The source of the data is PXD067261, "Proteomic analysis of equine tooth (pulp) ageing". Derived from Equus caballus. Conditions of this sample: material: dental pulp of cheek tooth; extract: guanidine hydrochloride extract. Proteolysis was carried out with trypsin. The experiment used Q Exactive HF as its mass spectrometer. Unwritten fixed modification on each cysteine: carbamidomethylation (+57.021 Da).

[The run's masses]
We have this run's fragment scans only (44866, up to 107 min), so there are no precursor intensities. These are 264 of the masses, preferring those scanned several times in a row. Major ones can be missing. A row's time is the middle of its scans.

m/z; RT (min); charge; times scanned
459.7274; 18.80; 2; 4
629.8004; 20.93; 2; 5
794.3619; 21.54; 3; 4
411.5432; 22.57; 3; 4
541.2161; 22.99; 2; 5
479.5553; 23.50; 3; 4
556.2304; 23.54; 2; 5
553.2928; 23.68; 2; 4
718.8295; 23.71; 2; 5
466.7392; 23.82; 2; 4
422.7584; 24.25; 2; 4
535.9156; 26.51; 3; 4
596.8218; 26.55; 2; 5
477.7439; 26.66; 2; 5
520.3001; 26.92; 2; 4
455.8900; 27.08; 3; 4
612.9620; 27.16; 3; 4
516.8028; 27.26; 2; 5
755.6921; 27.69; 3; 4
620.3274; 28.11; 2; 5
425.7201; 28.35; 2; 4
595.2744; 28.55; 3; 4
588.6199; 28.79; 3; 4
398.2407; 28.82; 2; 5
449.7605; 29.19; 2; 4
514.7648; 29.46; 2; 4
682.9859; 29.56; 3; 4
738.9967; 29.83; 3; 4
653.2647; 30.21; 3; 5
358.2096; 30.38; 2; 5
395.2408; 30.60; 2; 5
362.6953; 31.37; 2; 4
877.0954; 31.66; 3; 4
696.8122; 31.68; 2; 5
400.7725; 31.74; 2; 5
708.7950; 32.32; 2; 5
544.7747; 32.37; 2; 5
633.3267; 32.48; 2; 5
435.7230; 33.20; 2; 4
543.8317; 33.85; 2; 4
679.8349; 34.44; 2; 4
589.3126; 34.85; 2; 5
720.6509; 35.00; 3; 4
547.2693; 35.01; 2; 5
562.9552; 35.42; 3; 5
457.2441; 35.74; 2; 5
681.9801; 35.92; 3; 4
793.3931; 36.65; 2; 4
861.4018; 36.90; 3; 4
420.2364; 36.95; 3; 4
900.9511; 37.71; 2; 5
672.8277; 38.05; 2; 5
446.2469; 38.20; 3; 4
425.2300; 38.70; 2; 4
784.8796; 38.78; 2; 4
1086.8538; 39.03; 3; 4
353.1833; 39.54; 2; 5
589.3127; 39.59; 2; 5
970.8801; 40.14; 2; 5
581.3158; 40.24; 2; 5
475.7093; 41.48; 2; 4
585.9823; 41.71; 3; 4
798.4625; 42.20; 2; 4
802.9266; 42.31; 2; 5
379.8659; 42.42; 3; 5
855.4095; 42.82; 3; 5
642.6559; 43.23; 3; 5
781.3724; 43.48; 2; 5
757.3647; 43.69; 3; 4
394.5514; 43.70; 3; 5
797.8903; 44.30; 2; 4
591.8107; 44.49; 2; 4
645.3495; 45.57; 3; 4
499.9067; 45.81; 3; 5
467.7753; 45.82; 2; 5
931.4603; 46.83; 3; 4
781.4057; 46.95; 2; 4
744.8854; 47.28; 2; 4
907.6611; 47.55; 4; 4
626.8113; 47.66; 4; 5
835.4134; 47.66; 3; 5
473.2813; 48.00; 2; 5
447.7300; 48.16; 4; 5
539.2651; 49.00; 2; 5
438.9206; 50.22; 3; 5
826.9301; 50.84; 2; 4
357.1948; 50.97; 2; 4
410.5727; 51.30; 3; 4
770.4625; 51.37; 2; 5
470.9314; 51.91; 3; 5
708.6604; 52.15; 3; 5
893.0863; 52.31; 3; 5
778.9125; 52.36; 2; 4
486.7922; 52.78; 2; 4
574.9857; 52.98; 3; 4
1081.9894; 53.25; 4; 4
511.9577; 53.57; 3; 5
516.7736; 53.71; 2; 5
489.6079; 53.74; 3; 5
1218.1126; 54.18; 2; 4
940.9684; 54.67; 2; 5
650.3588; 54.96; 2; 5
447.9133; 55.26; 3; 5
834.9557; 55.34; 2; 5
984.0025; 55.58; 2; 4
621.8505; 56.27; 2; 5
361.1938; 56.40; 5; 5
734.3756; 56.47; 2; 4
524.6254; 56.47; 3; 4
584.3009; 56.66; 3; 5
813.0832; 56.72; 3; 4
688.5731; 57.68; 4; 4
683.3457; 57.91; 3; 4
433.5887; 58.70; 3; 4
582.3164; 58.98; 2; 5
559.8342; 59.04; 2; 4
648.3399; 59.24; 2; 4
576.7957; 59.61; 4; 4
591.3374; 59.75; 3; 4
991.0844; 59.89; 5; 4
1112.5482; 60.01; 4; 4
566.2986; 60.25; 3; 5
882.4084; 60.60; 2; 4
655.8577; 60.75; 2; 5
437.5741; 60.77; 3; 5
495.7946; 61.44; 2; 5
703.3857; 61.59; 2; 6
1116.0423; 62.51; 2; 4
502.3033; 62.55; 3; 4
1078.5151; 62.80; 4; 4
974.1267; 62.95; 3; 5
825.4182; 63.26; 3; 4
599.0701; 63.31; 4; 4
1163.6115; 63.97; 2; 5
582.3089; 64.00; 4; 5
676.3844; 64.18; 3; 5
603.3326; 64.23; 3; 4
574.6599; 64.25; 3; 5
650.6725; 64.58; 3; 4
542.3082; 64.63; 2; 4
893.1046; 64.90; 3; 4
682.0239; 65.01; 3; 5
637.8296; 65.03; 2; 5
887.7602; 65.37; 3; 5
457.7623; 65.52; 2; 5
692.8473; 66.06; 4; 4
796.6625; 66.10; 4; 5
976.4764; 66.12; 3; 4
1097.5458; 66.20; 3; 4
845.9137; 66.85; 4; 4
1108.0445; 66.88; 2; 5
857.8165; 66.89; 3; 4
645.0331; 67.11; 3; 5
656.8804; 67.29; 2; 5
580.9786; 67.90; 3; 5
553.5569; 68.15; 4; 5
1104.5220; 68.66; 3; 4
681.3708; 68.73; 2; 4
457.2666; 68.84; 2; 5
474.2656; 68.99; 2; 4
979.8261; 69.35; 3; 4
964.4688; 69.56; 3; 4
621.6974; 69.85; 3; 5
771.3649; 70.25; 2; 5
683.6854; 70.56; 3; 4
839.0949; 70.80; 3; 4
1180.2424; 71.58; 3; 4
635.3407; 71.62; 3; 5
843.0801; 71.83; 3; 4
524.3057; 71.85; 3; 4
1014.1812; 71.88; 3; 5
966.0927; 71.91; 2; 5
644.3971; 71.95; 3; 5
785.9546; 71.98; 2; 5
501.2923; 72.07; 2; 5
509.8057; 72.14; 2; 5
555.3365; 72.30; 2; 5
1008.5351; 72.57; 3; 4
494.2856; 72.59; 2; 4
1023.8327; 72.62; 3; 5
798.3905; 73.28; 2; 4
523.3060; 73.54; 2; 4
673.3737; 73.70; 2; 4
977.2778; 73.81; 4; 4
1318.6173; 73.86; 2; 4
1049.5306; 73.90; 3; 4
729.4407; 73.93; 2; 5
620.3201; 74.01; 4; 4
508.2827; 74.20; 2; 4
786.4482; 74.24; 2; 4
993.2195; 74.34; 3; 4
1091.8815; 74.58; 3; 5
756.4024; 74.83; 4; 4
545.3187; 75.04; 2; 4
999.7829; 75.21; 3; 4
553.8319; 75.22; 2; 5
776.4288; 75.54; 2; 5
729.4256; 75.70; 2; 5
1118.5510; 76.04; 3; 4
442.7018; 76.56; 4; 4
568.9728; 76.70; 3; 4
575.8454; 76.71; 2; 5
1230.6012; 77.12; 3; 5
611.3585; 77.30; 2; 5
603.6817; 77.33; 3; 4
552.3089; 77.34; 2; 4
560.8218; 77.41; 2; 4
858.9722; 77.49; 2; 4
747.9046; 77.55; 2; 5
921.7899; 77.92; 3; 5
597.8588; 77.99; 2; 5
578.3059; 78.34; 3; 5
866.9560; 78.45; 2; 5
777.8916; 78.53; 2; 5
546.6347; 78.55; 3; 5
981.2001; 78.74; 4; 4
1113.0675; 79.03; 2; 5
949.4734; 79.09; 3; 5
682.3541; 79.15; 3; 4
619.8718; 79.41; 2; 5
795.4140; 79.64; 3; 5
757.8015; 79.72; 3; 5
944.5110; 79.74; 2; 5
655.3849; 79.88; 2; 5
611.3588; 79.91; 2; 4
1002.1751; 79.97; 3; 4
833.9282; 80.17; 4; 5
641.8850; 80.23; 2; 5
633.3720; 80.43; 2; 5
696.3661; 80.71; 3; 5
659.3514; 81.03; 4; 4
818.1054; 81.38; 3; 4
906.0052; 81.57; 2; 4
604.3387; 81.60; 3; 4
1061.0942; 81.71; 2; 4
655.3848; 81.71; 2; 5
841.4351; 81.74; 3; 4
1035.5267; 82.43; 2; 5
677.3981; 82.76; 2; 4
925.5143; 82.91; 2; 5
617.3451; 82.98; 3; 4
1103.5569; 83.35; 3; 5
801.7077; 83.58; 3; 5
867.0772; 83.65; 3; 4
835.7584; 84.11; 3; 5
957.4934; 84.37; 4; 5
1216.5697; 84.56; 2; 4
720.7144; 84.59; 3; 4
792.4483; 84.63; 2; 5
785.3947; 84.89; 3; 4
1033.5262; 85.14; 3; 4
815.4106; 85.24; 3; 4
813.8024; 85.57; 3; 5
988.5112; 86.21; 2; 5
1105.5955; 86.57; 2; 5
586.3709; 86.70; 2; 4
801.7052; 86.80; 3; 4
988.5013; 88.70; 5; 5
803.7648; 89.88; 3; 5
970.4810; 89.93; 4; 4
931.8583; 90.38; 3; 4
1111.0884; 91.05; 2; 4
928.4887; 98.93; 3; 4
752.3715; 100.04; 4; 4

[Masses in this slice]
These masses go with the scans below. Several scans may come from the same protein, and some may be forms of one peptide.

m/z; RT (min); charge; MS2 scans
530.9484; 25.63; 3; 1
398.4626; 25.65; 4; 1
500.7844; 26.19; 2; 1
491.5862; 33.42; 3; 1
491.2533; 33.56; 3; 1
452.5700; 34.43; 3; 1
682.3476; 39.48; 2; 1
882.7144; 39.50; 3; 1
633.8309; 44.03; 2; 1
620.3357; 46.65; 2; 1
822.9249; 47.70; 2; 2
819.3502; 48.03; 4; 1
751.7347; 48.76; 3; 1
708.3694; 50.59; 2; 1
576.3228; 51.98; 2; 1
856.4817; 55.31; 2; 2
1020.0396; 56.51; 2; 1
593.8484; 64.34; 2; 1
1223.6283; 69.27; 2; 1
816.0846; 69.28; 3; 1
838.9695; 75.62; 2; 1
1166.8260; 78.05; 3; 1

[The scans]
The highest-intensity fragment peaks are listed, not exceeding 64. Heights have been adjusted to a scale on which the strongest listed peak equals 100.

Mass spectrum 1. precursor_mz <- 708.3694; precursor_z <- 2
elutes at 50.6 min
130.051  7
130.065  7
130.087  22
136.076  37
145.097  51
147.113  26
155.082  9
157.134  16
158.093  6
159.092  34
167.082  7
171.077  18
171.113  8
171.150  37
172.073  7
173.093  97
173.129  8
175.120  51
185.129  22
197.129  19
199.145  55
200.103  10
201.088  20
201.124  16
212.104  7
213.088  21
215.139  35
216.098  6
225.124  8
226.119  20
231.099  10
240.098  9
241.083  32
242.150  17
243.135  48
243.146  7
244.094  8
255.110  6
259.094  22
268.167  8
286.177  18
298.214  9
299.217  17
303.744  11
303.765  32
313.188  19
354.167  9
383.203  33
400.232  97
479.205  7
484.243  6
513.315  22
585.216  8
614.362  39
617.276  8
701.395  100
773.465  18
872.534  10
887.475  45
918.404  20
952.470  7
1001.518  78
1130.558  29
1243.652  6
Peptide call: TALENWSTLPGAR
Probability correct: 99%
Assigned peaks:
130.051  7 ?
130.065  7 ?
130.087  22 ?
136.076  37 ?
145.097  51 a2+
147.113  26 ?
155.082  9 b2-H2O+
157.134  16 AL-CO internal
158.093  6 y1-NH3+
159.092  34 immonium W
167.082  7 ?
171.077  18 ?
171.113  8 ?
171.150  37 ?
172.073  7 ?
173.093  97 b2+
173.129  8 ?
175.120  51 y1+
185.129  22 AL internal
197.129  19 TL-H2O internal
199.145  55 ?
200.103  10 ?
201.088  20 ?
201.124  16 ?
212.104  7 ?
213.088  21 ?
215.139  35 TL internal
216.098  6 EN-CO internal
225.124  8 LE-H2O internal
226.119  20 PGA internal
231.099  10 ?
240.098  9 ?
241.083  32 ?
242.150  17 ?
243.135  48 LE internal
243.146  7 ?
244.094  8 EN internal
255.110  6 ?
259.094  22 ?
268.167  8 b3-H2O+
286.177  18 b3+
298.214  9 ?
299.217  17 ?
303.744  11 ?
303.765  32 ?
313.188  19 ?
354.167  9 ?
383.203  33 y4-NH3+
400.232  97 y4+
479.205  7 ?
484.243  6 ?
513.315  22 y5+
585.216  8 ?
614.362  39 y6+
617.276  8 ?
701.395  100 y7+
773.465  18 ?
872.534  10 ?
887.475  45 y8+
918.404  20 ?
952.470  7 ?
1001.518  78 y9+
1130.558  29 y10+
1243.652  6 y11+

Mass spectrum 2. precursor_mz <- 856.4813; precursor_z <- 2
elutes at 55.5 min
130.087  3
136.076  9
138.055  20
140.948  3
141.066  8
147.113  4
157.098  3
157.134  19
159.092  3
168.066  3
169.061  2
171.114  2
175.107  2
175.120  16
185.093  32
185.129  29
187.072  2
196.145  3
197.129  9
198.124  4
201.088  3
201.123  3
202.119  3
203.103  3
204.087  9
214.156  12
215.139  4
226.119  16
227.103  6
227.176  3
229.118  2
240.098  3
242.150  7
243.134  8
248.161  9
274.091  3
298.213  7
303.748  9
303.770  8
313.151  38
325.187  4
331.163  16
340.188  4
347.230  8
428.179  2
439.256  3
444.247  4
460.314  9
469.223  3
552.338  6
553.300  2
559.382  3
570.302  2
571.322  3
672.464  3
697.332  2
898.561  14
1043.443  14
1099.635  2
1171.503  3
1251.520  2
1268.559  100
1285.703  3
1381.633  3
Peptide call: ALLEGESNPEIVIVTK
Probability correct: 99%
Assigned peaks:
130.087  3 y1-NH3+
136.076  9 ?
138.055  20 ?
140.948  3 ?
141.066  8 ?
147.113  4 y1+
157.098  3 ?
157.134  19 a2+
159.092  3 ?
168.066  3 ?
169.061  2 ?
171.114  2 ?
175.107  2 ?
175.120  16 ?
185.093  32 ?
185.129  29 b2+
187.072  2 ?
196.145  3 ?
197.129  9 ?
198.124  4 ?
201.088  3 ?
201.123  3 ?
202.119  3 ?
203.103  3 ?
204.087  9 ?
214.156  12 ?
215.139  4 ?
226.119  16 ?
227.103  6 ?
227.176  3 ?
229.118  2 ?
240.098  3 ?
242.150  7 ?
243.134  8 ?
248.161  9 y2+
274.091  3 ?
298.213  7 b3+
303.748  9 ?
303.770  8 ?
313.151  38 ?
325.187  4 ?
331.163  16 ?
340.188  4 PEI internal
347.230  8 y3+
428.179  2 ESNP internal
439.256  3 PEIV internal
444.247  4 ?
460.314  9 y4+
469.223  3 ?
552.338  6 PEIVI internal
553.300  2 ?
559.382  3 y5+
570.302  2 ?
571.322  3 ?
672.464  3 y6+
697.332  2 ?
898.561  14 y8+
1043.443  14 ?
1099.635  2 y10+
1171.503  3 ?
1251.520  2 ?
1268.559  100 ?
1285.703  3 y12+
1381.633  3 ?
Another precursor seems to contribute: TTQIPQWCVEYMR (2+), giving 175.120 -> y1+; 203.103 -> b2+; 331.163 -> b3+; 444.247 -> b4+; 469.223 -> y3+; 697.332 -> y5+; 1043.443 -> y7+; 1171.503 -> y8+; 1268.559 -> y9+; 1381.633 -> y10+

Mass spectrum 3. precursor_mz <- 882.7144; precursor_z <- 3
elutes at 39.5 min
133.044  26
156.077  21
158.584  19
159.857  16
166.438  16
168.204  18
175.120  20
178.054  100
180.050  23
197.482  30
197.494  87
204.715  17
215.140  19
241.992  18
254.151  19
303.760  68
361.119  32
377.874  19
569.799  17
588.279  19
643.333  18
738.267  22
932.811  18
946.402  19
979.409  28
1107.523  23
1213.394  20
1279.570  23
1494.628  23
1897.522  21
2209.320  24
Peptide call: ITCEACPVGYEEEKIQGECCGR via the M+1 peak
Probability correct: 90%
Assigned peaks:
133.044  26 immonium C(cam)
156.077  21 ?
158.584  19 ?
159.857  16 ?
166.438  16 ?
168.204  18 ?
175.120  20 y1+
178.054  100 ?
180.050  23 ?
197.482  30 ?
197.494  87 ?
204.715  17 ?
215.140  19 b2+
241.992  18 ?
254.151  19 ?
303.760  68 ?
361.119  32 y6-NH3++
377.874  19 ?
569.799  17 ?
588.279  19 ?
643.333  18 ?
738.267  22 y6+
932.811  18 ?
946.402  19 ?
979.409  28 y8+
1107.523  23 ?
1213.394  20 ?
1279.570  23 ?
1494.628  23 y12+
1897.522  21 ?
2209.320  24 ?

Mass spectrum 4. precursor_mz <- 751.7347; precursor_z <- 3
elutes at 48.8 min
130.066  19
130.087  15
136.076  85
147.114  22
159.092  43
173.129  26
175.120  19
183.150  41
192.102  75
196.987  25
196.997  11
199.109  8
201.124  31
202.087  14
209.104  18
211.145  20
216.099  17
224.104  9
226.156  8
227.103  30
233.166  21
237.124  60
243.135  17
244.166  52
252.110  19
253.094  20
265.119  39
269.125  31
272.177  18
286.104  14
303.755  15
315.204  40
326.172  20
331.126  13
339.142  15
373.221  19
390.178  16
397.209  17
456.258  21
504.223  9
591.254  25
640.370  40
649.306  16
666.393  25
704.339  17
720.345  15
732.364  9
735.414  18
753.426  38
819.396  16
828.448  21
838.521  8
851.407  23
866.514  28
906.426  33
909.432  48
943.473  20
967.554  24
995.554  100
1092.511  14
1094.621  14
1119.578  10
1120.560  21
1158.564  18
Peptide call: GREIPISLEVSQDSTPEVAPK via the M+1 peak
Probability correct: 99%
Assigned peaks:
130.066  19 ?
130.087  15 y1-NH3+
136.076  85 ?
147.114  22 y1+
159.092  43 ?
173.129  26 ?
175.120  19 ?
183.150  41 ?
192.102  75 ?
196.987  25 ?
196.997  11 ?
199.109  8 ?
201.124  31 ?
202.087  14 ?
209.104  18 ?
211.145  20 ?
216.099  17 ?
224.104  9 ?
226.156  8 y2-H2O+
227.103  30 ?
233.166  21 ?
237.124  60 ?
243.135  17 ?
244.166  52 y2+
252.110  19 ?
253.094  20 ?
265.119  39 ?
269.125  31 ?
272.177  18 ?
286.104  14 ?
303.755  15 ?
315.204  40 y3+
326.172  20 PEV internal
331.126  13 SQD internal
339.142  15 ?
373.221  19 ?
390.178  16 ?
397.209  17 PEVA internal
456.258  21 b4+
504.223  9 ?
591.254  25 ?
640.370  40 y6+
649.306  16 ?
666.393  25 b6+
704.339  17 ?
720.345  15 ?
732.364  9 ?
735.414  18 b7-H2O+
753.426  38 b7+
819.396  16 ?
828.448  21 y8+
838.521  8 a8+
851.407  23 ?
866.514  28 b8+
906.426  33 ?
909.432  48 ?
943.473  20 y9+
967.554  24 a9+
995.554  100 b9+
1092.511  14 ?
1094.621  14 b10+
1119.578  10 ?
1120.560  21 ?
1158.564  18 y11+

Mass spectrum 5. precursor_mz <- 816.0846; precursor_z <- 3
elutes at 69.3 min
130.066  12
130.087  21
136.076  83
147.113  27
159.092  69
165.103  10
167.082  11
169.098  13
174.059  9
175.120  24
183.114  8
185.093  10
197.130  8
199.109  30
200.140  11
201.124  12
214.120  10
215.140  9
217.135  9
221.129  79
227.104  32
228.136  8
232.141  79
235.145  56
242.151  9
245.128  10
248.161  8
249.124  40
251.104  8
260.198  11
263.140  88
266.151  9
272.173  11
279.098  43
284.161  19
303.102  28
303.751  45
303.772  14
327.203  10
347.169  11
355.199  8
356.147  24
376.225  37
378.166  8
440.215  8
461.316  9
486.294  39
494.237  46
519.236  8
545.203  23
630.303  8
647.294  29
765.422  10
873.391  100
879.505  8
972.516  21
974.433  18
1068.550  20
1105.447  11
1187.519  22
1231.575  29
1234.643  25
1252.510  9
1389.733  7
Peptide call: YVLLPASVNWASGLTPEQSCPR via the M+1 peak
Probability correct: 90%
Assigned peaks:
130.066  12 ?
130.087  21 ?
136.076  83 immonium Y
147.113  27 ?
159.092  69 immonium W
165.103  10 ?
167.082  11 ?
169.098  13 ?
174.059  9 ?
175.120  24 y1+
183.114  8 ?
185.093  10 ?
197.130  8 ?
199.109  30 ?
200.140  11 ?
201.124  12 ?
214.120  10 ?
215.140  9 ?
217.135  9 ?
221.129  79 ?
227.104  32 ?
228.136  8 ?
232.141  79 ?
235.145  56 a2+
242.151  9 ?
245.128  10 b2-H2O+
248.161  8 ?
249.124  40 ?
251.104  8 ?
260.198  11 ?
263.140  88 b2+
266.151  9 ?
272.173  11 y2+
279.098  43 ?
284.161  19 ?
303.102  28 ?
303.751  45 ?
303.772  14 ?
327.203  10 ?
347.169  11 ?
355.199  8 PASV internal
356.147  24 ?
376.225  37 b3+
378.166  8 ?
440.215  8 ?
461.316  9 ?
486.294  39 ?
494.237  46 ?
519.236  8 y4+
545.203  23 ?
630.303  8 ?
647.294  29 y5+
765.422  10 ?
873.391  100 y7+
879.505  8 ?
972.516  21 ?
974.433  18 y8+
1068.550  20 ?
1105.447  11 ?
1187.519  22 ?
1231.575  29 y11+
1234.643  25 ?
1252.510  9 ?
1389.733  7 ?

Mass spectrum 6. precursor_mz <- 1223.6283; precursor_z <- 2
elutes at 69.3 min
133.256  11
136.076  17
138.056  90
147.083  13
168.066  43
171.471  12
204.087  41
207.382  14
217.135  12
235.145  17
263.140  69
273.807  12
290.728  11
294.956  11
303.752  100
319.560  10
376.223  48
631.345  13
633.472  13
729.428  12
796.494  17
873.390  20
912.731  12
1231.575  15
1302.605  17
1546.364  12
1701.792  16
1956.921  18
Peptide call: YVLLPASVNWASGLTPEQSCPR via the M+1 peak
Probability correct: 90%
Assigned peaks:
133.256  11 ?
136.076  17 immonium Y
138.056  90 ?
147.083  13 ?
168.066  43 ?
171.471  12 ?
204.087  41 ?
207.382  14 ?
217.135  12 ?
235.145  17 a2+
263.140  69 b2+
273.807  12 ?
290.728  11 ?
294.956  11 ?
303.752  100 ?
319.560  10 ?
376.223  48 b3+
631.345  13 ?
633.472  13 ?
729.428  12 ?
796.494  17 ?
873.390  20 y7+
912.731  12 ?
1231.575  15 y11+
1302.605  17 y12+
1546.364  12 ?
1701.792  16 y15+
1956.921  18 y18+

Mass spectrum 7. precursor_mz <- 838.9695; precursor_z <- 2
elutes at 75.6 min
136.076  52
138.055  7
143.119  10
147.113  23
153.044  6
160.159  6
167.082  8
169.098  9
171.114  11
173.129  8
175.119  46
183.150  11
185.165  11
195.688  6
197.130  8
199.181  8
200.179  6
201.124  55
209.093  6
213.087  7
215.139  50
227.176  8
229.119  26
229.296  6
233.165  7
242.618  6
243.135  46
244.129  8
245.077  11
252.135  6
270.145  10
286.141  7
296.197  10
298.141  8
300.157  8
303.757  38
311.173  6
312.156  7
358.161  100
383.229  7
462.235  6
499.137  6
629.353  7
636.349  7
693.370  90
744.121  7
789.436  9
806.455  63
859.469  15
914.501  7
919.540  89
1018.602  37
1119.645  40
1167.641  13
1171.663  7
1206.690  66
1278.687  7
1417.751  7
Peptide call: IEDLSTVLLGNSFLR
Probability correct: 99%
Assigned peaks:
136.076  52 ?
138.055  7 ?
143.119  10 LG-CO internal
147.113  23 ?
153.044  6 ?
160.159  6 ?
167.082  8 ?
169.098  9 ?
171.114  11 LG internal
173.129  8 LS-CO internal
175.119  46 y1+
183.150  11 ?
185.165  11 ?
195.688  6 ?
197.130  8 ?
199.181  8 LL-CO internal
200.179  6 ?
201.124  55 LS internal
209.093  6 ?
213.087  7 ?
215.139  50 a2+
227.176  8 LL internal
229.119  26 DL internal
229.296  6 ?
233.165  7 ?
242.618  6 ?
243.135  46 b2+
244.129  8 ?
245.077  11 ED internal
252.135  6 ?
270.145  10 ?
286.141  7 ?
296.197  10 ?
298.141  8 ?
300.157  8 ?
303.757  38 ?
311.173  6 ?
312.156  7 ?
358.161  100 b3+
383.229  7 ?
462.235  6 NSFL internal
499.137  6 ?
629.353  7 ?
636.349  7 y5+
693.370  90 y6+
744.121  7 ?
789.436  9 ?
806.455  63 y7+
859.469  15 ?
914.501  7 ?
919.540  89 y8+
1018.602  37 y9+
1119.645  40 ?
1167.641  13 ?
1171.663  7 ?
1206.690  66 y11+
1278.687  7 ?
1417.751  7 ?

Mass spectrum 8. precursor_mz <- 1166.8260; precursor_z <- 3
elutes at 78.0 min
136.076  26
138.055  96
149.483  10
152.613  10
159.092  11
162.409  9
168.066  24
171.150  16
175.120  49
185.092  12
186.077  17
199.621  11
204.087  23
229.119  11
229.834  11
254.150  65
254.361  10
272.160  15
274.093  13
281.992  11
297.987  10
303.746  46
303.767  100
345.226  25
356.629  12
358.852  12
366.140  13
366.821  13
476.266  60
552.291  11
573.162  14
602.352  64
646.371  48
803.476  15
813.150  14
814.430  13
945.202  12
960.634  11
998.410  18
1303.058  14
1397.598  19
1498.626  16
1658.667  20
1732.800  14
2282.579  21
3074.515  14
Peptide call: GTIYPVGQ[+0.9840]FWEEGCDVCTCTDMEDAVMGLR via the M+1 peak
Probability correct: 50%
Runners-up: GTIYPVGQFWEEGCDVCTCTDMEDAVMGLR via the M+2 peak (40%)
A deamidated peptide is hard to tell from a heavier isotope of the unmodified one.
Assigned peaks, taking the likeliest candidate:
136.076  26 immonium Y
138.055  96 ?
149.483  10 ?
152.613  10 ?
159.092  11 immonium W
162.409  9 ?
168.066  24 ?
171.150  16 ?
175.120  49 y1+
185.092  12 ?
186.077  17 ?
199.621  11 ?
204.087  23 ?
229.119  11 ?
229.834  11 ?
254.150  65 b3-H2O+
254.361  10 ?
272.160  15 b3+
274.093  13 ?
281.992  11 ?
297.987  10 ?
303.746  46 ?
303.767  100 ?
345.226  25 y3+
356.629  12 ?
358.852  12 ?
366.140  13 ?
366.821  13 ?
476.266  60 y4+
552.291  11 ?
573.162  14 ?
602.352  64 ?
646.371  48 y6+
803.476  15 ?
813.150  14 ?
814.430  13 ?
945.202  12 ?
960.634  11 ?
998.410  18 ?
1303.058  14 ?
1397.598  19 y12+
1498.626  16 y13+
1658.667  20 y14+
1732.800  14 ?
2282.579  21 ?
3074.515  14 ?

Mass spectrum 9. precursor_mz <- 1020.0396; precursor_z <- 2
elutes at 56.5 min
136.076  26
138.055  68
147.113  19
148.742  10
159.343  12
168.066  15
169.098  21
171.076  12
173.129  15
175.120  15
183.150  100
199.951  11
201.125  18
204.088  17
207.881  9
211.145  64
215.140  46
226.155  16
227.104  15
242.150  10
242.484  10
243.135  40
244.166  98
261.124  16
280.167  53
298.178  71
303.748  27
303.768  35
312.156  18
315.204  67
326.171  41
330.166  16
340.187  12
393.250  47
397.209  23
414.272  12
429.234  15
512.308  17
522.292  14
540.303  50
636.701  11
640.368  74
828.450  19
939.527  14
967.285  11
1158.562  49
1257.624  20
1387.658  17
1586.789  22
Peptide call: EIPISLEVSQDSTPEVAPK
Probability correct: 99%
Assigned peaks:
136.076  26 ?
138.055  68 ?
147.113  19 y1+
148.742  10 ?
159.343  12 ?
168.066  15 ?
169.098  21 AP internal
171.076  12 ?
173.129  15 IS-CO internal
175.120  15 ?
183.150  100 IP-CO internal
199.951  11 ?
201.125  18 IS internal
204.088  17 ?
207.881  9 ?
211.145  64 IP internal
215.140  46 a2+
226.155  16 y2-H2O+
227.104  15 PE internal
242.150  10 ?
242.484  10 ?
243.135  40 b2+
244.166  98 y2+
261.124  16 ?
280.167  53 ?
298.178  71 y3-NH3+
303.748  27 ?
303.768  35 ?
312.156  18 SLE-H2O internal
315.204  67 y3+
326.171  41 PEV internal
330.166  16 SLE internal
340.187  12 b3+
393.250  47 ?
397.209  23 PEVA internal
414.272  12 y4+
429.234  15 SLEV internal
512.308  17 a5+
522.292  14 b5-H2O+
540.303  50 b5+
636.701  11 ?
640.368  74 y6+
828.450  19 y8+
939.527  14 ?
967.285  11 ?
1158.562  49 y11+
1257.624  20 y12+
1387.658  17 ?
1586.789  22 y15+

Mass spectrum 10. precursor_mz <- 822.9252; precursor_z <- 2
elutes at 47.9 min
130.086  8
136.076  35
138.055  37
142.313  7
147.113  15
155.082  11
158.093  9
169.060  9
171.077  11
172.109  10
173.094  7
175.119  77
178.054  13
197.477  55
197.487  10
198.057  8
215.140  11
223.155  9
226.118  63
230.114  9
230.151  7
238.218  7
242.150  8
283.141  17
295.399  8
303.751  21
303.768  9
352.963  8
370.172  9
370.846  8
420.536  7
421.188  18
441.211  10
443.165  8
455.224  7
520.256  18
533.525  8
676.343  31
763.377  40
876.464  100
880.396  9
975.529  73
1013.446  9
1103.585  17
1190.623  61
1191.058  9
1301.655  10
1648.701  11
Peptide call: TAGPQSQVLSGVVMDR
Probability correct: 99%
Assigned peaks:
130.086  8 ?
136.076  35 ?
138.055  37 ?
142.313  7 ?
147.113  15 ?
155.082  11 b2-H2O+
158.093  9 y1-NH3+
169.060  9 ?
171.077  11 ?
172.109  10 ?
173.094  7 b2+
175.119  77 y1+
178.054  13 ?
197.477  55 ?
197.487  10 ?
198.057  8 ?
215.140  11 ?
223.155  9 ?
226.118  63 PQ internal
230.114  9 b3+
230.151  7 ?
238.218  7 ?
242.150  8 ?
283.141  17 GPQ internal
295.399  8 ?
303.751  21 ?
303.768  9 ?
352.963  8 ?
370.172  9 GPQS internal
370.846  8 ?
420.536  7 ?
421.188  18 y3+
441.211  10 PQSQ internal
443.165  8 ?
455.224  7 b5+
520.256  18 y4+
533.525  8 ?
676.343  31 y6+
763.377  40 y7+
876.464  100 y8+
880.396  9 ?
975.529  73 y9+
1013.446  9 ?
1103.585  17 y10+
1190.623  61 y11+
1191.058  9 ?
1301.655  10 y12-NH3+
1648.701  11 ?

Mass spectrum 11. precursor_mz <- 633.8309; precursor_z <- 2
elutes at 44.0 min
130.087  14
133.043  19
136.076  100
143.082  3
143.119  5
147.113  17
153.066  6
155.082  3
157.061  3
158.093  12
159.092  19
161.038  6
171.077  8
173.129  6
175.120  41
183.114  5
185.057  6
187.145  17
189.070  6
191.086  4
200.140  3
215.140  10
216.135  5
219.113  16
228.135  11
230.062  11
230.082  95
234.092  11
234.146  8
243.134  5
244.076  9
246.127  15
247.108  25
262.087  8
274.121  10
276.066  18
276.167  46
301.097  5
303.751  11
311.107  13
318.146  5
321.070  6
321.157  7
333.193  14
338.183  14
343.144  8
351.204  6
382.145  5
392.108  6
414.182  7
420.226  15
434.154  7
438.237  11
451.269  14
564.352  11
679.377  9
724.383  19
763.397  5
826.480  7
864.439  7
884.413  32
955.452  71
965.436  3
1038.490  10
Peptide call: CTVQVGAISGFK
Probability correct: 90%
Assigned peaks:
130.087  14 y1-NH3+
133.043  19 a1+
136.076  100 ?
143.082  3 ?
143.119  5 ?
147.113  17 y1+
153.066  6 ?
155.082  3 ?
157.061  3 ?
158.093  12 ?
159.092  19 ?
161.038  6 ?
171.077  8 ?
173.129  6 ?
175.120  41 ?
183.114  5 ?
185.057  6 ?
187.145  17 ?
189.070  6 ?
191.086  4 ?
200.140  3 ?
215.140  10 ?
216.135  5 ?
219.113  16 ?
228.135  11 VGA internal
230.062  11 ?
230.082  95 ?
234.092  11 a2+
234.146  8 ?
243.134  5 ?
244.076  9 b2-H2O+
246.127  15 ?
247.108  25 ?
262.087  8 b2+
274.121  10 ?
276.066  18 ?
276.167  46 ?
301.097  5 ?
303.751  11 ?
311.107  13 ?
318.146  5 ?
321.070  6 ?
321.157  7 ?
333.193  14 y3-H2O+
338.183  14 ?
343.144  8 b3-H2O+
351.204  6 y3+
382.145  5 ?
392.108  6 ?
414.182  7 ?
420.226  15 y4-H2O+
434.154  7 ?
438.237  11 y4+
451.269  14 ?
564.352  11 ?
679.377  9 y7+
724.383  19 ?
763.397  5 ?
826.480  7 ?
864.439  7 ?
884.413  32 ?
955.452  71 ?
965.436  3 ?
1038.490  10 ?
Another precursor seems to contribute: YM[+15.9949]ACCLLYR (2+), giving 175.120 -> y1+; 311.107 -> b2+; 338.183 -> y2+; 382.145 -> b3+; 451.269 -> y3+; 564.352 -> y4+; 724.383 -> y5+; 884.413 -> y6+; 955.452 -> y7+

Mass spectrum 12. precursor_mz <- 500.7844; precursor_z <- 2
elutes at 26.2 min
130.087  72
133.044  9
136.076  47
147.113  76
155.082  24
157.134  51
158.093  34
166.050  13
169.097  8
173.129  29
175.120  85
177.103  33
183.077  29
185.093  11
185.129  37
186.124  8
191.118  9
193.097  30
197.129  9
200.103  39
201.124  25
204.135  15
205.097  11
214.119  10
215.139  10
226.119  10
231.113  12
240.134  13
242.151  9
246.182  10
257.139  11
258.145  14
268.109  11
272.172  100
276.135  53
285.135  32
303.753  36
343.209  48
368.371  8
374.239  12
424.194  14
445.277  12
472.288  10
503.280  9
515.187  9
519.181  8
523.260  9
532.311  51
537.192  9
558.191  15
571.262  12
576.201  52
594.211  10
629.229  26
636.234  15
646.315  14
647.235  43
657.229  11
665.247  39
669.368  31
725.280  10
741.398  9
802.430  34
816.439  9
Peptide call: ALFHSAQVK
Probability correct: 99%
Assigned peaks:
130.087  72 y1-NH3+
133.044  9 ?
136.076  47 ?
147.113  76 y1+
155.082  24 ?
157.134  51 a2+
158.093  34 ?
166.050  13 ?
169.097  8 ?
173.129  29 ?
175.120  85 ?
177.103  33 ?
183.077  29 ?
185.093  11 ?
185.129  37 b2+
186.124  8 ?
191.118  9 ?
193.097  30 ?
197.129  9 ?
200.103  39 ?
201.124  25 ?
204.135  15 ?
205.097  11 ?
214.119  10 ?
215.139  10 ?
226.119  10 ?
231.113  12 ?
240.134  13 ?
242.151  9 ?
246.182  10 y2+
257.139  11 ?
258.145  14 y5-NH3++
268.109  11 ?
272.172  100 ?
276.135  53 ?
285.135  32 ?
303.753  36 ?
343.209  48 ?
368.371  8 ?
374.239  12 y3+
424.194  14 HSAQ internal
445.277  12 y4+
472.288  10 ?
503.280  9 ?
515.187  9 ?
519.181  8 ?
523.260  9 ?
532.311  51 y5+
537.192  9 ?
558.191  15 ?
571.262  12 ?
576.201  52 ?
594.211  10 ?
629.229  26 ?
636.234  15 ?
646.315  14 ?
647.235  43 ?
657.229  11 ?
665.247  39 ?
669.368  31 y6+
725.280  10 ?
741.398  9 ?
802.430  34 ?
816.439  9 y7+

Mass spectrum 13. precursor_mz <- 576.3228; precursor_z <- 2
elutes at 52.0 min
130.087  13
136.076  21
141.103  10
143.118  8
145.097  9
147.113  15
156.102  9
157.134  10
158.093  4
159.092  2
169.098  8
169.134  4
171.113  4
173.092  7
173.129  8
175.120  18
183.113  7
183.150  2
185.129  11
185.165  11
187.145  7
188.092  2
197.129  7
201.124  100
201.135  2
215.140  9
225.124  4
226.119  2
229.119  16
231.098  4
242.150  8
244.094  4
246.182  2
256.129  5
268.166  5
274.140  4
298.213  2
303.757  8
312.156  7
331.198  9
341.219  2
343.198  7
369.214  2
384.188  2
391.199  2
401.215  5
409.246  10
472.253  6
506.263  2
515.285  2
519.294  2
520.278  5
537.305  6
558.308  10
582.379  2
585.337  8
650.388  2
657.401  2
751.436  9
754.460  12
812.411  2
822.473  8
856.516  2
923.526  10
Peptide call: DITATLQYVK
Probability correct: 99%
Assigned peaks:
130.087  13 y1-NH3+
136.076  21 immonium Y
141.103  10 ?
143.118  8 ?
145.097  9 TA-CO internal
147.113  15 y1+
156.102  9 ?
157.134  10 ?
158.093  4 ?
159.092  2 ?
169.098  8 ?
169.134  4 ?
171.113  4 ?
173.092  7 TA internal
173.129  8 ?
175.120  18 ?
183.113  7 ?
183.150  2 ?
185.129  11 ?
185.165  11 ?
187.145  7 IT-CO internal
188.092  2 ?
197.129  7 IT-H2O internal
201.124  100 a2+
201.135  2 ?
215.140  9 IT internal
225.124  4 ?
226.119  2 ?
229.119  16 b2+
231.098  4 ?
242.150  8 LQ internal
244.094  4 ?
246.182  2 y2+
256.129  5 TAT-H2O internal
268.166  5 ?
274.140  4 TAT internal
298.213  2 ?
303.757  8 ?
312.156  7 b3-H2O+
331.198  9 ?
341.219  2 ?
343.198  7 TLQ internal
369.214  2 ?
384.188  2 ?
391.199  2 QYV internal
401.215  5 ?
409.246  10 y3+
472.253  6 ?
506.263  2 TLQY internal
515.285  2 ?
519.294  2 y4-H2O+
520.278  5 y4-NH3+
537.305  6 y4+
558.308  10 ?
582.379  2 ?
585.337  8 ?
650.388  2 y5+
657.401  2 ?
751.436  9 y6+
754.460  12 ?
812.411  2 ?
822.473  8 y7+
856.516  2 ?
923.526  10 y8+
Another precursor seems to contribute: KQSEPLEITLLAPER (3+), giving 175.120 -> y1+; 401.215 -> y3+; 472.253 -> y4+; 585.337 -> y5+; 812.411 -> b7+

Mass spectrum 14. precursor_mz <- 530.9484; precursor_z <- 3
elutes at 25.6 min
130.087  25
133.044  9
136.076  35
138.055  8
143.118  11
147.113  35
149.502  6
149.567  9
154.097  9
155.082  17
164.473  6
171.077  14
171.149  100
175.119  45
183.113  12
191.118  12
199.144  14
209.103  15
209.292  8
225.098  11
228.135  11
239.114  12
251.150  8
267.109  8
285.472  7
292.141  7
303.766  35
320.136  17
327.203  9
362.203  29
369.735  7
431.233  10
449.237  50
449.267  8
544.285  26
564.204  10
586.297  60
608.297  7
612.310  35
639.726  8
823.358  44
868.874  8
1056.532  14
Peptide call: VVQAHEDIIHSSGAK
Probability correct: 99%
Assigned peaks:
130.087  25 y1-NH3+
133.044  9 ?
136.076  35 ?
138.055  8 ?
143.118  11 ?
147.113  35 y1+
149.502  6 ?
149.567  9 ?
154.097  9 ?
155.082  17 ?
164.473  6 ?
171.077  14 ?
171.149  100 a2+
175.119  45 ?
183.113  12 ?
191.118  12 ?
199.144  14 b2+
209.103  15 AH internal
209.292  8 ?
225.098  11 HS internal
228.135  11 VQ internal
239.114  12 HE-CO internal
251.150  8 IH internal
267.109  8 HE internal
285.472  7 ?
292.141  7 ?
303.766  35 ?
320.136  17 ?
327.203  9 b3+
362.203  29 y4+
369.735  7 ?
431.233  10 ?
449.237  50 y5+
449.267  8 ?
544.285  26 ?
564.204  10 ?
586.297  60 y6+
608.297  7 ?
612.310  35 ?
639.726  8 ?
823.358  44 ?
868.874  8 ?
1056.532  14 y10+

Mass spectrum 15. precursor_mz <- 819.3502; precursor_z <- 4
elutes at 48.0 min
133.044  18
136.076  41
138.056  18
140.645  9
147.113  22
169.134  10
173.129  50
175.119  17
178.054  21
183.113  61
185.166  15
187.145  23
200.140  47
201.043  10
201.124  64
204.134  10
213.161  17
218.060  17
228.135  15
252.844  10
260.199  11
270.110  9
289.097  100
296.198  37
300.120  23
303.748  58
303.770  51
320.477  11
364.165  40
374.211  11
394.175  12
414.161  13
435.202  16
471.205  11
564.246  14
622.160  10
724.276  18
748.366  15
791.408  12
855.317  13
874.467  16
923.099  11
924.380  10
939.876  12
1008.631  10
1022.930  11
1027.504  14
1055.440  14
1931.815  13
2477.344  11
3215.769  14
Peptide call: VTLNPSDPQHCQICHCDGVSLMCEACGK via the M+1 peak
Probability correct: 80%
Runners-up: VTLN[+0.9840]PSDPQHCQICHCDGVSLMCEACGK (5%)
A deamidated peptide is hard to tell from a heavier isotope of the unmodified one.
Assigned peaks, taking the likeliest candidate:
133.044  18 immonium C(cam)
136.076  41 ?
138.056  18 ?
140.645  9 ?
147.113  22 y1+
169.134  10 ?
173.129  50 a2+
175.119  17 ?
178.054  21 ?
183.113  61 b2-H2O+
185.166  15 ?
187.145  23 ?
200.140  47 ?
201.043  10 ?
201.124  64 b2+
204.134  10 y2+
213.161  17 ?
218.060  17 ?
228.135  15 ?
252.844  10 ?
260.199  11 ?
270.110  9 ?
289.097  100 ACG internal
296.198  37 b3-H2O+
300.120  23 PSD internal
303.748  58 ?
303.770  51 ?
320.477  11 ?
364.165  40 y3+
374.211  11 ?
394.175  12 ?
414.161  13 NPSD internal
435.202  16 y4+
471.205  11 ?
564.246  14 y5+
622.160  10 ?
724.276  18 y6+
748.366  15 ?
791.408  12 ?
855.317  13 y7+
874.467  16 ?
923.099  11 ?
924.380  10 ?
939.876  12 y16-H2O++
1008.631  10 ?
1022.930  11 b17-H2O++
1027.504  14 ?
1055.440  14 y9+
1931.815  13 ?
2477.344  11 ?
3215.769  14 ?

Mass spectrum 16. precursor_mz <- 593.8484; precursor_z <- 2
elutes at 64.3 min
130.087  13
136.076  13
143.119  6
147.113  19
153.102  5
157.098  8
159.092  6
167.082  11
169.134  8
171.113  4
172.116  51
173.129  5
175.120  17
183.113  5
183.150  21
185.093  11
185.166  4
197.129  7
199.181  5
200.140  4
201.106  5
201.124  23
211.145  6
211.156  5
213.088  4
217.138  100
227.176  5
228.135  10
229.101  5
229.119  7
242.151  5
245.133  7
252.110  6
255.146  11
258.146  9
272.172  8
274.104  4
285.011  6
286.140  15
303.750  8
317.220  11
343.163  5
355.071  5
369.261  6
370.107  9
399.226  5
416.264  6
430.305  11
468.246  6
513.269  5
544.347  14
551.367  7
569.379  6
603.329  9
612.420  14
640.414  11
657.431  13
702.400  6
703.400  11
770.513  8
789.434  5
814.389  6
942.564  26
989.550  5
Peptide call: MIGDIINLGLK
Probability correct: 99%
Assigned peaks:
130.087  13 y1-NH3+
136.076  13 ?
143.119  6 ?
147.113  19 y1+
153.102  5 ?
157.098  8 ?
159.092  6 ?
167.082  11 ?
169.134  8 ?
171.113  4 ?
172.116  51 ?
173.129  5 ?
175.120  17 ?
183.113  5 ?
183.150  21 ?
185.093  11 ?
185.166  4 ?
197.129  7 ?
199.181  5 ?
200.140  4 ?
201.106  5 ?
201.124  23 ?
211.145  6 ?
211.156  5 ?
213.088  4 ?
217.138  100 a2+
227.176  5 ?
228.135  10 ?
229.101  5 ?
229.119  7 ?
242.151  5 ?
245.133  7 b2+
252.110  6 ?
255.146  11 ?
258.146  9 ?
272.172  8 ?
274.104  4 ?
285.011  6 ?
286.140  15 IGD internal
303.750  8 ?
317.220  11 y3+
343.163  5 ?
355.071  5 ?
369.261  6 ?
370.107  9 ?
399.226  5 IGDI internal
416.264  6 ?
430.305  11 y4+
468.246  6 ?
513.269  5 ?
544.347  14 y5+
551.367  7 ?
569.379  6 ?
603.329  9 ?
612.420  14 ?
640.414  11 ?
657.431  13 y6+
702.400  6 ?
703.400  11 ?
770.513  8 y7+
789.434  5 ?
814.389  6 ?
942.564  26 y9+
989.550  5 ?

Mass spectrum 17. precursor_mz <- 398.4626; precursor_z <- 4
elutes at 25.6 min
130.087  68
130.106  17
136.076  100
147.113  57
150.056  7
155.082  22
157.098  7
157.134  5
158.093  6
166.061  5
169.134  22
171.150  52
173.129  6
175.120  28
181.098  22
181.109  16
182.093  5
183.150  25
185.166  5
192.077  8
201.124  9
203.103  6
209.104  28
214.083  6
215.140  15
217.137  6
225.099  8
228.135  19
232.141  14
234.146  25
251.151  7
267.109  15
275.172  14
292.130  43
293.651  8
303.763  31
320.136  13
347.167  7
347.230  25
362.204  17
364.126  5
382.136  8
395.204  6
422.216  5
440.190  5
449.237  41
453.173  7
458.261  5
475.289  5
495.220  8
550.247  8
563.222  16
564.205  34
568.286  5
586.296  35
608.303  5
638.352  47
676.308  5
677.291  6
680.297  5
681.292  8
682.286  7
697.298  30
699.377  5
Same neutral mass as scan 14, in a different charge state and at about the same time. Shared peaks include scan 14's y1+, y4+, y5+ and y6+.
Peptide call: VVQAHEDIIHSSGAK
Probability correct: 99%
Assigned peaks:
130.087  68 y1-NH3+
130.106  17 ?
136.076  100 ?
147.113  57 y1+
150.056  7 ?
155.082  22 ?
157.098  7 ?
157.134  5 ?
158.093  6 ?
166.061  5 ?
169.134  22 ?
171.150  52 a2+
173.129  6 ?
175.120  28 ?
181.098  22 ?
181.109  16 ?
182.093  5 ?
183.150  25 ?
185.166  5 ?
192.077  8 ?
201.124  9 y2-NH3+
203.103  6 ?
209.104  28 ?
214.083  6 ?
215.140  15 ?
217.137  6 ?
225.099  8 ?
228.135  19 ?
232.141  14 ?
234.146  25 ?
251.151  7 ?
267.109  15 ?
275.172  14 y3+
292.130  43 ?
293.651  8 y6++
303.763  31 ?
320.136  13 ?
347.167  7 ?
347.230  25 ?
362.204  17 y4+
364.126  5 HED-H2O internal
382.136  8 HED internal
395.204  6 ?
422.216  5 y12+++
440.190  5 ?
449.237  41 y5+
453.173  7 AHED internal
458.261  5 ?
475.289  5 ?
495.220  8 HEDI internal
550.247  8 ?
563.222  16 ?
564.205  34 ?
568.286  5 y6-H2O+
586.296  35 y6+
608.303  5 ?
638.352  47 ?
676.308  5 ?
677.291  6 ?
680.297  5 ?
681.292  8 ?
682.286  7 ?
697.298  30 ?
699.377  5 y7+

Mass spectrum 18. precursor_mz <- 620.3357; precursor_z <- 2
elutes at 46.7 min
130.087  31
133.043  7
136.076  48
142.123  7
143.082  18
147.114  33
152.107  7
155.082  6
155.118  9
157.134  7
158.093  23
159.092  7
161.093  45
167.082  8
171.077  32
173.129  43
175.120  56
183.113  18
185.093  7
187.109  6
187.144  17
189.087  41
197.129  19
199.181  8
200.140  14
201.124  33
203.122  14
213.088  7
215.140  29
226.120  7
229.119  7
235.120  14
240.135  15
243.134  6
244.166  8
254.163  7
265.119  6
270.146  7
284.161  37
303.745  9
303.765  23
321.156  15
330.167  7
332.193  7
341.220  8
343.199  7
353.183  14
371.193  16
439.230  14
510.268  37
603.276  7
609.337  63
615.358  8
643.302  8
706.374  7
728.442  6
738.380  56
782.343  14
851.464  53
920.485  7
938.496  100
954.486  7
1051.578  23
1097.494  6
Peptide call: TSLSLEVATYR
Probability correct: 99%
Assigned peaks:
130.087  31 ?
133.043  7 ?
136.076  48 immonium Y
142.123  7 ?
143.082  18 ?
147.114  33 ?
152.107  7 ?
155.082  6 ?
155.118  9 ?
157.134  7 ?
158.093  23 y1-NH3+
159.092  7 ?
161.093  45 a2+
167.082  8 ?
171.077  32 b2-H2O+
173.129  43 SL-CO internal
175.120  56 y1+
183.113  18 SL-H2O internal
185.093  7 ?
187.109  6 ?
187.144  17 ?
189.087  41 b2+
197.129  19 ?
199.181  8 ?
200.140  14 ?
201.124  33 SL internal
203.122  14 ?
213.088  7 ?
215.140  29 LE-CO internal
226.120  7 ?
229.119  7 EV internal
235.120  14 ?
240.135  15 ?
243.134  6 LE internal
244.166  8 ?
254.163  7 ?
265.119  6 TY internal
270.146  7 ?
284.161  37 b3-H2O+
303.745  9 ?
303.765  23 ?
321.156  15 y2-NH3+
330.167  7 SLE internal
332.193  7 ?
341.220  8 ?
343.199  7 ?
353.183  14 ?
371.193  16 b4-H2O+
439.230  14 y3+
510.268  37 y4+
603.276  7 ?
609.337  63 y5+
615.358  8 ?
643.302  8 ?
706.374  7 ?
728.442  6 ?
738.380  56 y6+
782.343  14 ?
851.464  53 y7+
920.485  7 y8-H2O+
938.496  100 y8+
954.486  7 ?
1051.578  23 y9+
1097.494  6 ?

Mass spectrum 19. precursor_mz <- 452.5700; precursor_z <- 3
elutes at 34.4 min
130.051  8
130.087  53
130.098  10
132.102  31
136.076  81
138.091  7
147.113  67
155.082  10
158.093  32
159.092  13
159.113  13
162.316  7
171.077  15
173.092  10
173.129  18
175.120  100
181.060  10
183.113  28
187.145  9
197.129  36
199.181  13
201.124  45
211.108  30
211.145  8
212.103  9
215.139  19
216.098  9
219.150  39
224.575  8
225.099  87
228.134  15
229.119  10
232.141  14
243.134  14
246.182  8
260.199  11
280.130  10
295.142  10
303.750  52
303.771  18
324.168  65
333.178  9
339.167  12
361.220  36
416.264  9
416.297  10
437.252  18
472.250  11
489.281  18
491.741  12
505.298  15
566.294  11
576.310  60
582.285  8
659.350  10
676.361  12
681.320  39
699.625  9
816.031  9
Peptide call: SHVLEDVSQSVR
Probability correct: 99%
Assigned peaks:
130.051  8 ?
130.087  53 ?
130.098  10 ?
132.102  31 ?
136.076  81 ?
138.091  7 ?
147.113  67 ?
155.082  10 ?
158.093  32 y1-NH3+
159.092  13 ?
159.113  13 ?
162.316  7 ?
171.077  15 ?
173.092  10 ?
173.129  18 ?
175.120  100 y1+
181.060  10 ?
183.113  28 ?
187.145  9 ?
197.129  36 ?
199.181  13 ?
201.124  45 ?
211.108  30 ?
211.145  8 ?
212.103  9 ?
215.139  19 ?
216.098  9 ?
219.150  39 ?
224.575  8 ?
225.099  87 b2+
228.134  15 ?
229.119  10 ?
232.141  14 ?
243.134  14 ?
246.182  8 ?
260.199  11 ?
280.130  10 ?
295.142  10 ?
303.750  52 ?
303.771  18 ?
324.168  65 b3+
333.178  9 ?
339.167  12 ?
361.220  36 y3+
416.264  9 ?
416.297  10 ?
437.252  18 b4+
472.250  11 y4-NH3+
489.281  18 y4+
491.741  12 ?
505.298  15 ?
566.294  11 b5+
576.310  60 y5+
582.285  8 b11-H2O++
659.350  10 ?
676.361  12 ?
681.320  39 b6+
699.625  9 ?
816.031  9 ?

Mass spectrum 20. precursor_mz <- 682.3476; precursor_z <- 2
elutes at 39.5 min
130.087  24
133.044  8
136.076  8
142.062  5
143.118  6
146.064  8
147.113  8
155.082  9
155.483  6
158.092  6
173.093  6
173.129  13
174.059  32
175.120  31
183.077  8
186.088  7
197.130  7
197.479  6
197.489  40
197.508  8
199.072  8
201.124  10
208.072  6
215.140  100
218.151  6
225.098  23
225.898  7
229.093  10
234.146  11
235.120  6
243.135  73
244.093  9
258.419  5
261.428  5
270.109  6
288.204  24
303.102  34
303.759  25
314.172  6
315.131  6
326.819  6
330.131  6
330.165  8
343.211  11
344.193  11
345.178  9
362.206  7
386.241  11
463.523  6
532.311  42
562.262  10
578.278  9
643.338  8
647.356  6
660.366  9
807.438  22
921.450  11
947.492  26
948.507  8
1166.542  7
Peptide call: IEANEFQGLQSK
Probability correct: 99%
Assigned peaks:
130.087  24 y1-NH3+
133.044  8 ?
136.076  8 ?
142.062  5 ?
143.118  6 ?
146.064  8 ?
147.113  8 y1+
155.082  9 ?
155.483  6 ?
158.092  6 ?
173.093  6 ?
173.129  13 ?
174.059  32 ?
175.120  31 ?
183.077  8 ?
186.088  7 ?
197.130  7 ?
197.479  6 ?
197.489  40 ?
197.508  8 ?
199.072  8 ?
201.124  10 ?
208.072  6 ?
215.140  100 a2+
218.151  6 ?
225.098  23 ?
225.898  7 ?
229.093  10 ?
234.146  11 y2+
235.120  6 ?
243.135  73 b2+
244.093  9 ?
258.419  5 ?
261.428  5 ?
270.109  6 ?
288.204  24 ?
303.102  34 ?
303.759  25 ?
314.172  6 b3+
315.131  6 EAN internal
326.819  6 ?
330.131  6 ?
330.165  8 ?
343.211  11 ?
344.193  11 y3-H2O+
345.178  9 y3-NH3+
362.206  7 y3+
386.241  11 ?
463.523  6 ?
532.311  42 y5+
562.262  10 ?
578.278  9 ?
643.338  8 y6-NH3+
647.356  6 ?
660.366  9 y6+
807.438  22 y7+
921.450  11 ?
947.492  26 ?
948.507  8 ?
1166.542  7 ?

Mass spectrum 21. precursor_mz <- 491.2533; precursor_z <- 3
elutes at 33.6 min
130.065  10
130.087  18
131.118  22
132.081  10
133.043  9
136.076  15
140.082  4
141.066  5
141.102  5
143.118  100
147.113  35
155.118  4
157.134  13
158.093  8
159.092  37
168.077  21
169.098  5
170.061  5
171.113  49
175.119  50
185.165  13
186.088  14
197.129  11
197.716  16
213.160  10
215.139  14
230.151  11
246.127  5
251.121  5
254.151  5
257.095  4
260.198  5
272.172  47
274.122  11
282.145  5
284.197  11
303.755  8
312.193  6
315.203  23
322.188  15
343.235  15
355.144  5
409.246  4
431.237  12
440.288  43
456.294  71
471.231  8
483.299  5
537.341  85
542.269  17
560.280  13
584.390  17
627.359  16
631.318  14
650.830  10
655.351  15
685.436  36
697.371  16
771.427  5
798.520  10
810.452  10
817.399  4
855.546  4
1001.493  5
Peptide call: RGQEALWAEGQAR
Probability correct: 99%
Assigned peaks:
130.065  10 ?
130.087  18 ?
131.118  22 ?
132.081  10 ?
133.043  9 ?
136.076  15 ?
140.082  4 ?
141.066  5 ?
141.102  5 ?
143.118  100 ?
147.113  35 ?
155.118  4 ?
157.134  13 ?
158.093  8 y1-NH3+
159.092  37 immonium W
168.077  21 ?
169.098  5 ?
170.061  5 ?
171.113  49 ?
175.119  50 y1+
185.165  13 ?
186.088  14 ?
197.129  11 ?
197.716  16 ?
213.160  10 ?
215.139  14 ?
230.151  11 ?
246.127  5 ?
251.121  5 ?
254.151  5 ?
257.095  4 ?
260.198  5 ?
272.172  47 ?
274.122  11 ?
282.145  5 ?
284.197  11 ?
303.755  8 ?
312.193  6 ?
315.203  23 ?
322.188  15 ?
343.235  15 ?
355.144  5 ?
409.246  4 ?
431.237  12 y4+
440.288  43 ?
456.294  71 ?
471.231  8 b4+
483.299  5 ?
537.341  85 ?
542.269  17 b5+
560.280  13 y5+
584.390  17 ?
627.359  16 a6+
631.318  14 y6+
650.830  10 ?
655.351  15 b6+
685.436  36 ?
697.371  16 ?
771.427  5 ?
798.520  10 ?
810.452  10 ?
817.399  4 y7+
855.546  4 ?
1001.493  5 ?
Another precursor seems to contribute: AVLCPPPVK (2+), giving 147.113 -> y1+; 171.113 -> b2+; 284.197 -> b3+; 343.235 -> y3+; 440.288 -> y4+; 537.341 -> y5+; 697.371 -> y6+; 810.452 -> y7+

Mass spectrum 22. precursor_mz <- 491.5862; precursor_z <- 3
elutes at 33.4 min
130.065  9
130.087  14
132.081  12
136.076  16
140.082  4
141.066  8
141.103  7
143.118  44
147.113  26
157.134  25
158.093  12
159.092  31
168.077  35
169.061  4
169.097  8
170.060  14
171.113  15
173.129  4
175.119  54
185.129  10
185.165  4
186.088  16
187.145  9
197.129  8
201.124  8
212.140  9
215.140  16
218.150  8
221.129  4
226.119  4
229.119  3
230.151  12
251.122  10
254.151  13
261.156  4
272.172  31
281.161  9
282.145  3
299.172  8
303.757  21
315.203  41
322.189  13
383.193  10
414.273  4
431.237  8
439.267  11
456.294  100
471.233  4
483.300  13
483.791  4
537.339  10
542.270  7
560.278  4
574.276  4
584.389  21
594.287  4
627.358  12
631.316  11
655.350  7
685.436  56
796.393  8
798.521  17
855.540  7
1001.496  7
Peptide call: RGQEALWAEGQAR via the M+1 peak
Probability correct: 85%
Assigned peaks:
130.065  9 ?
130.087  14 ?
132.081  12 ?
136.076  16 ?
140.082  4 ?
141.066  8 ?
141.103  7 ?
143.118  44 ?
147.113  26 ?
157.134  25 ?
158.093  12 y1-NH3+
159.092  31 immonium W
168.077  35 ?
169.061  4 ?
169.097  8 ?
170.060  14 ?
171.113  15 ?
173.129  4 ?
175.119  54 y1+
185.129  10 ?
185.165  4 ?
186.088  16 ?
187.145  9 ?
197.129  8 ?
201.124  8 ?
212.140  9 ?
215.140  16 ?
218.150  8 ?
221.129  4 ?
226.119  4 ?
229.119  3 ?
230.151  12 ?
251.122  10 ?
254.151  13 ?
261.156  4 ?
272.172  31 ?
281.161  9 ?
282.145  3 ?
299.172  8 ?
303.757  21 ?
315.203  41 ?
322.189  13 ?
383.193  10 ?
414.273  4 ?
431.237  8 y4+
439.267  11 ?
456.294  100 ?
471.233  4 b4+
483.300  13 ?
483.791  4 ?
537.339  10 ?
542.270  7 b5+
560.278  4 y5+
574.276  4 ?
584.389  21 ?
594.287  4 ?
627.358  12 a6+
631.316  11 y6+
655.350  7 b6+
685.436  56 ?
796.393  8 ?
798.521  17 ?
855.540  7 ?
1001.496  7 ?

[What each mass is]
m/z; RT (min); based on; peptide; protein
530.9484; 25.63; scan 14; VVQAHEDIIHSSGAK; CRYZ
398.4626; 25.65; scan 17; VVQAHEDIIHSSGAK; CRYZ
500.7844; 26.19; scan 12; ALFHSAQVK; CRYZ
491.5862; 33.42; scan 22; RGQEALWAEGQAR via the M+1 peak; SYNM
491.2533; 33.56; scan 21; RGQEALWAEGQAR; SYNM
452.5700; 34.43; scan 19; SHVLEDVSQSVR; SYNM
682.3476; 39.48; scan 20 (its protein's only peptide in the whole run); IEANEFQGLQSK; IKBIP (rests on one peptide)
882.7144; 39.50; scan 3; ITCEACPVGYEEEKIQGECCGR via the M+1 peak; VWF
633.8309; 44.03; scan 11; CTVQVGAISGFK; VWF
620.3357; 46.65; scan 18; TSLSLEVATYR; SYNM
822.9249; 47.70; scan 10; TAGPQSQVLSGVVMDR; ADD1
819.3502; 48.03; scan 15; VTLNPSDPQHCQICHCDGVSLMCEACGK via the M+1 peak (uncertain); VWF
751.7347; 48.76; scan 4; GREIPISLEVSQDSTPEVAPK via the M+1 peak; SYNM
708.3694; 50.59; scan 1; TALENWSTLPGAR; ALDH16A1
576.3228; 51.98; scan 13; DITATLQYVK; VWF
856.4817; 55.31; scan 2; ALLEGESNPEIVIVTK; SYNM
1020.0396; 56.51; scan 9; EIPISLEVSQDSTPEVAPK; SYNM
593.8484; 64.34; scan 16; MIGDIINLGLK; SYNM
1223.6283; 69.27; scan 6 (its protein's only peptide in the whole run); YVLLPASVNWASGLTPEQSCPR via the M+1 peak; TAPBP (rests on one peptide)
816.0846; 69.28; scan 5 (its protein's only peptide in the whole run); YVLLPASVNWASGLTPEQSCPR via the M+1 peak; TAPBP (rests on one peptide)
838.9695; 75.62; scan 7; IEDLSTVLLGNSFLR; VWF
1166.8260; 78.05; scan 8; GTIYPVGQ[+0.9840]FWEEGCDVCTCTDMEDAVMGLR via the M+1 peak (uncertain); VWF

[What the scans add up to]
- Scans 2, 4, 9, 16, 18, 19, 21 and 22: 7 peptides of Synemin (SYNM, A0A9L0S1K2). These scans cover residues 47-59, 302-328, 572-592, 725-735 and 1112-1123 of its 1568 residues.
- Scans 3, 7, 8, 11, 13 and 15: 6 peptides of von Willebrand factor (VWF, A0A9L0R734). These scans cover residues 1327-1354, 1970-1984, 2550-2579, 2720-2731, 2737-2758 and 2841-2850 of its 2928 residues.
- Scans 12, 14 and 17: 2 peptides of Quinone oxidoreductase (CRYZ, F6WB51). These scans cover residues 139-147 and 308-322 of its 329 residues.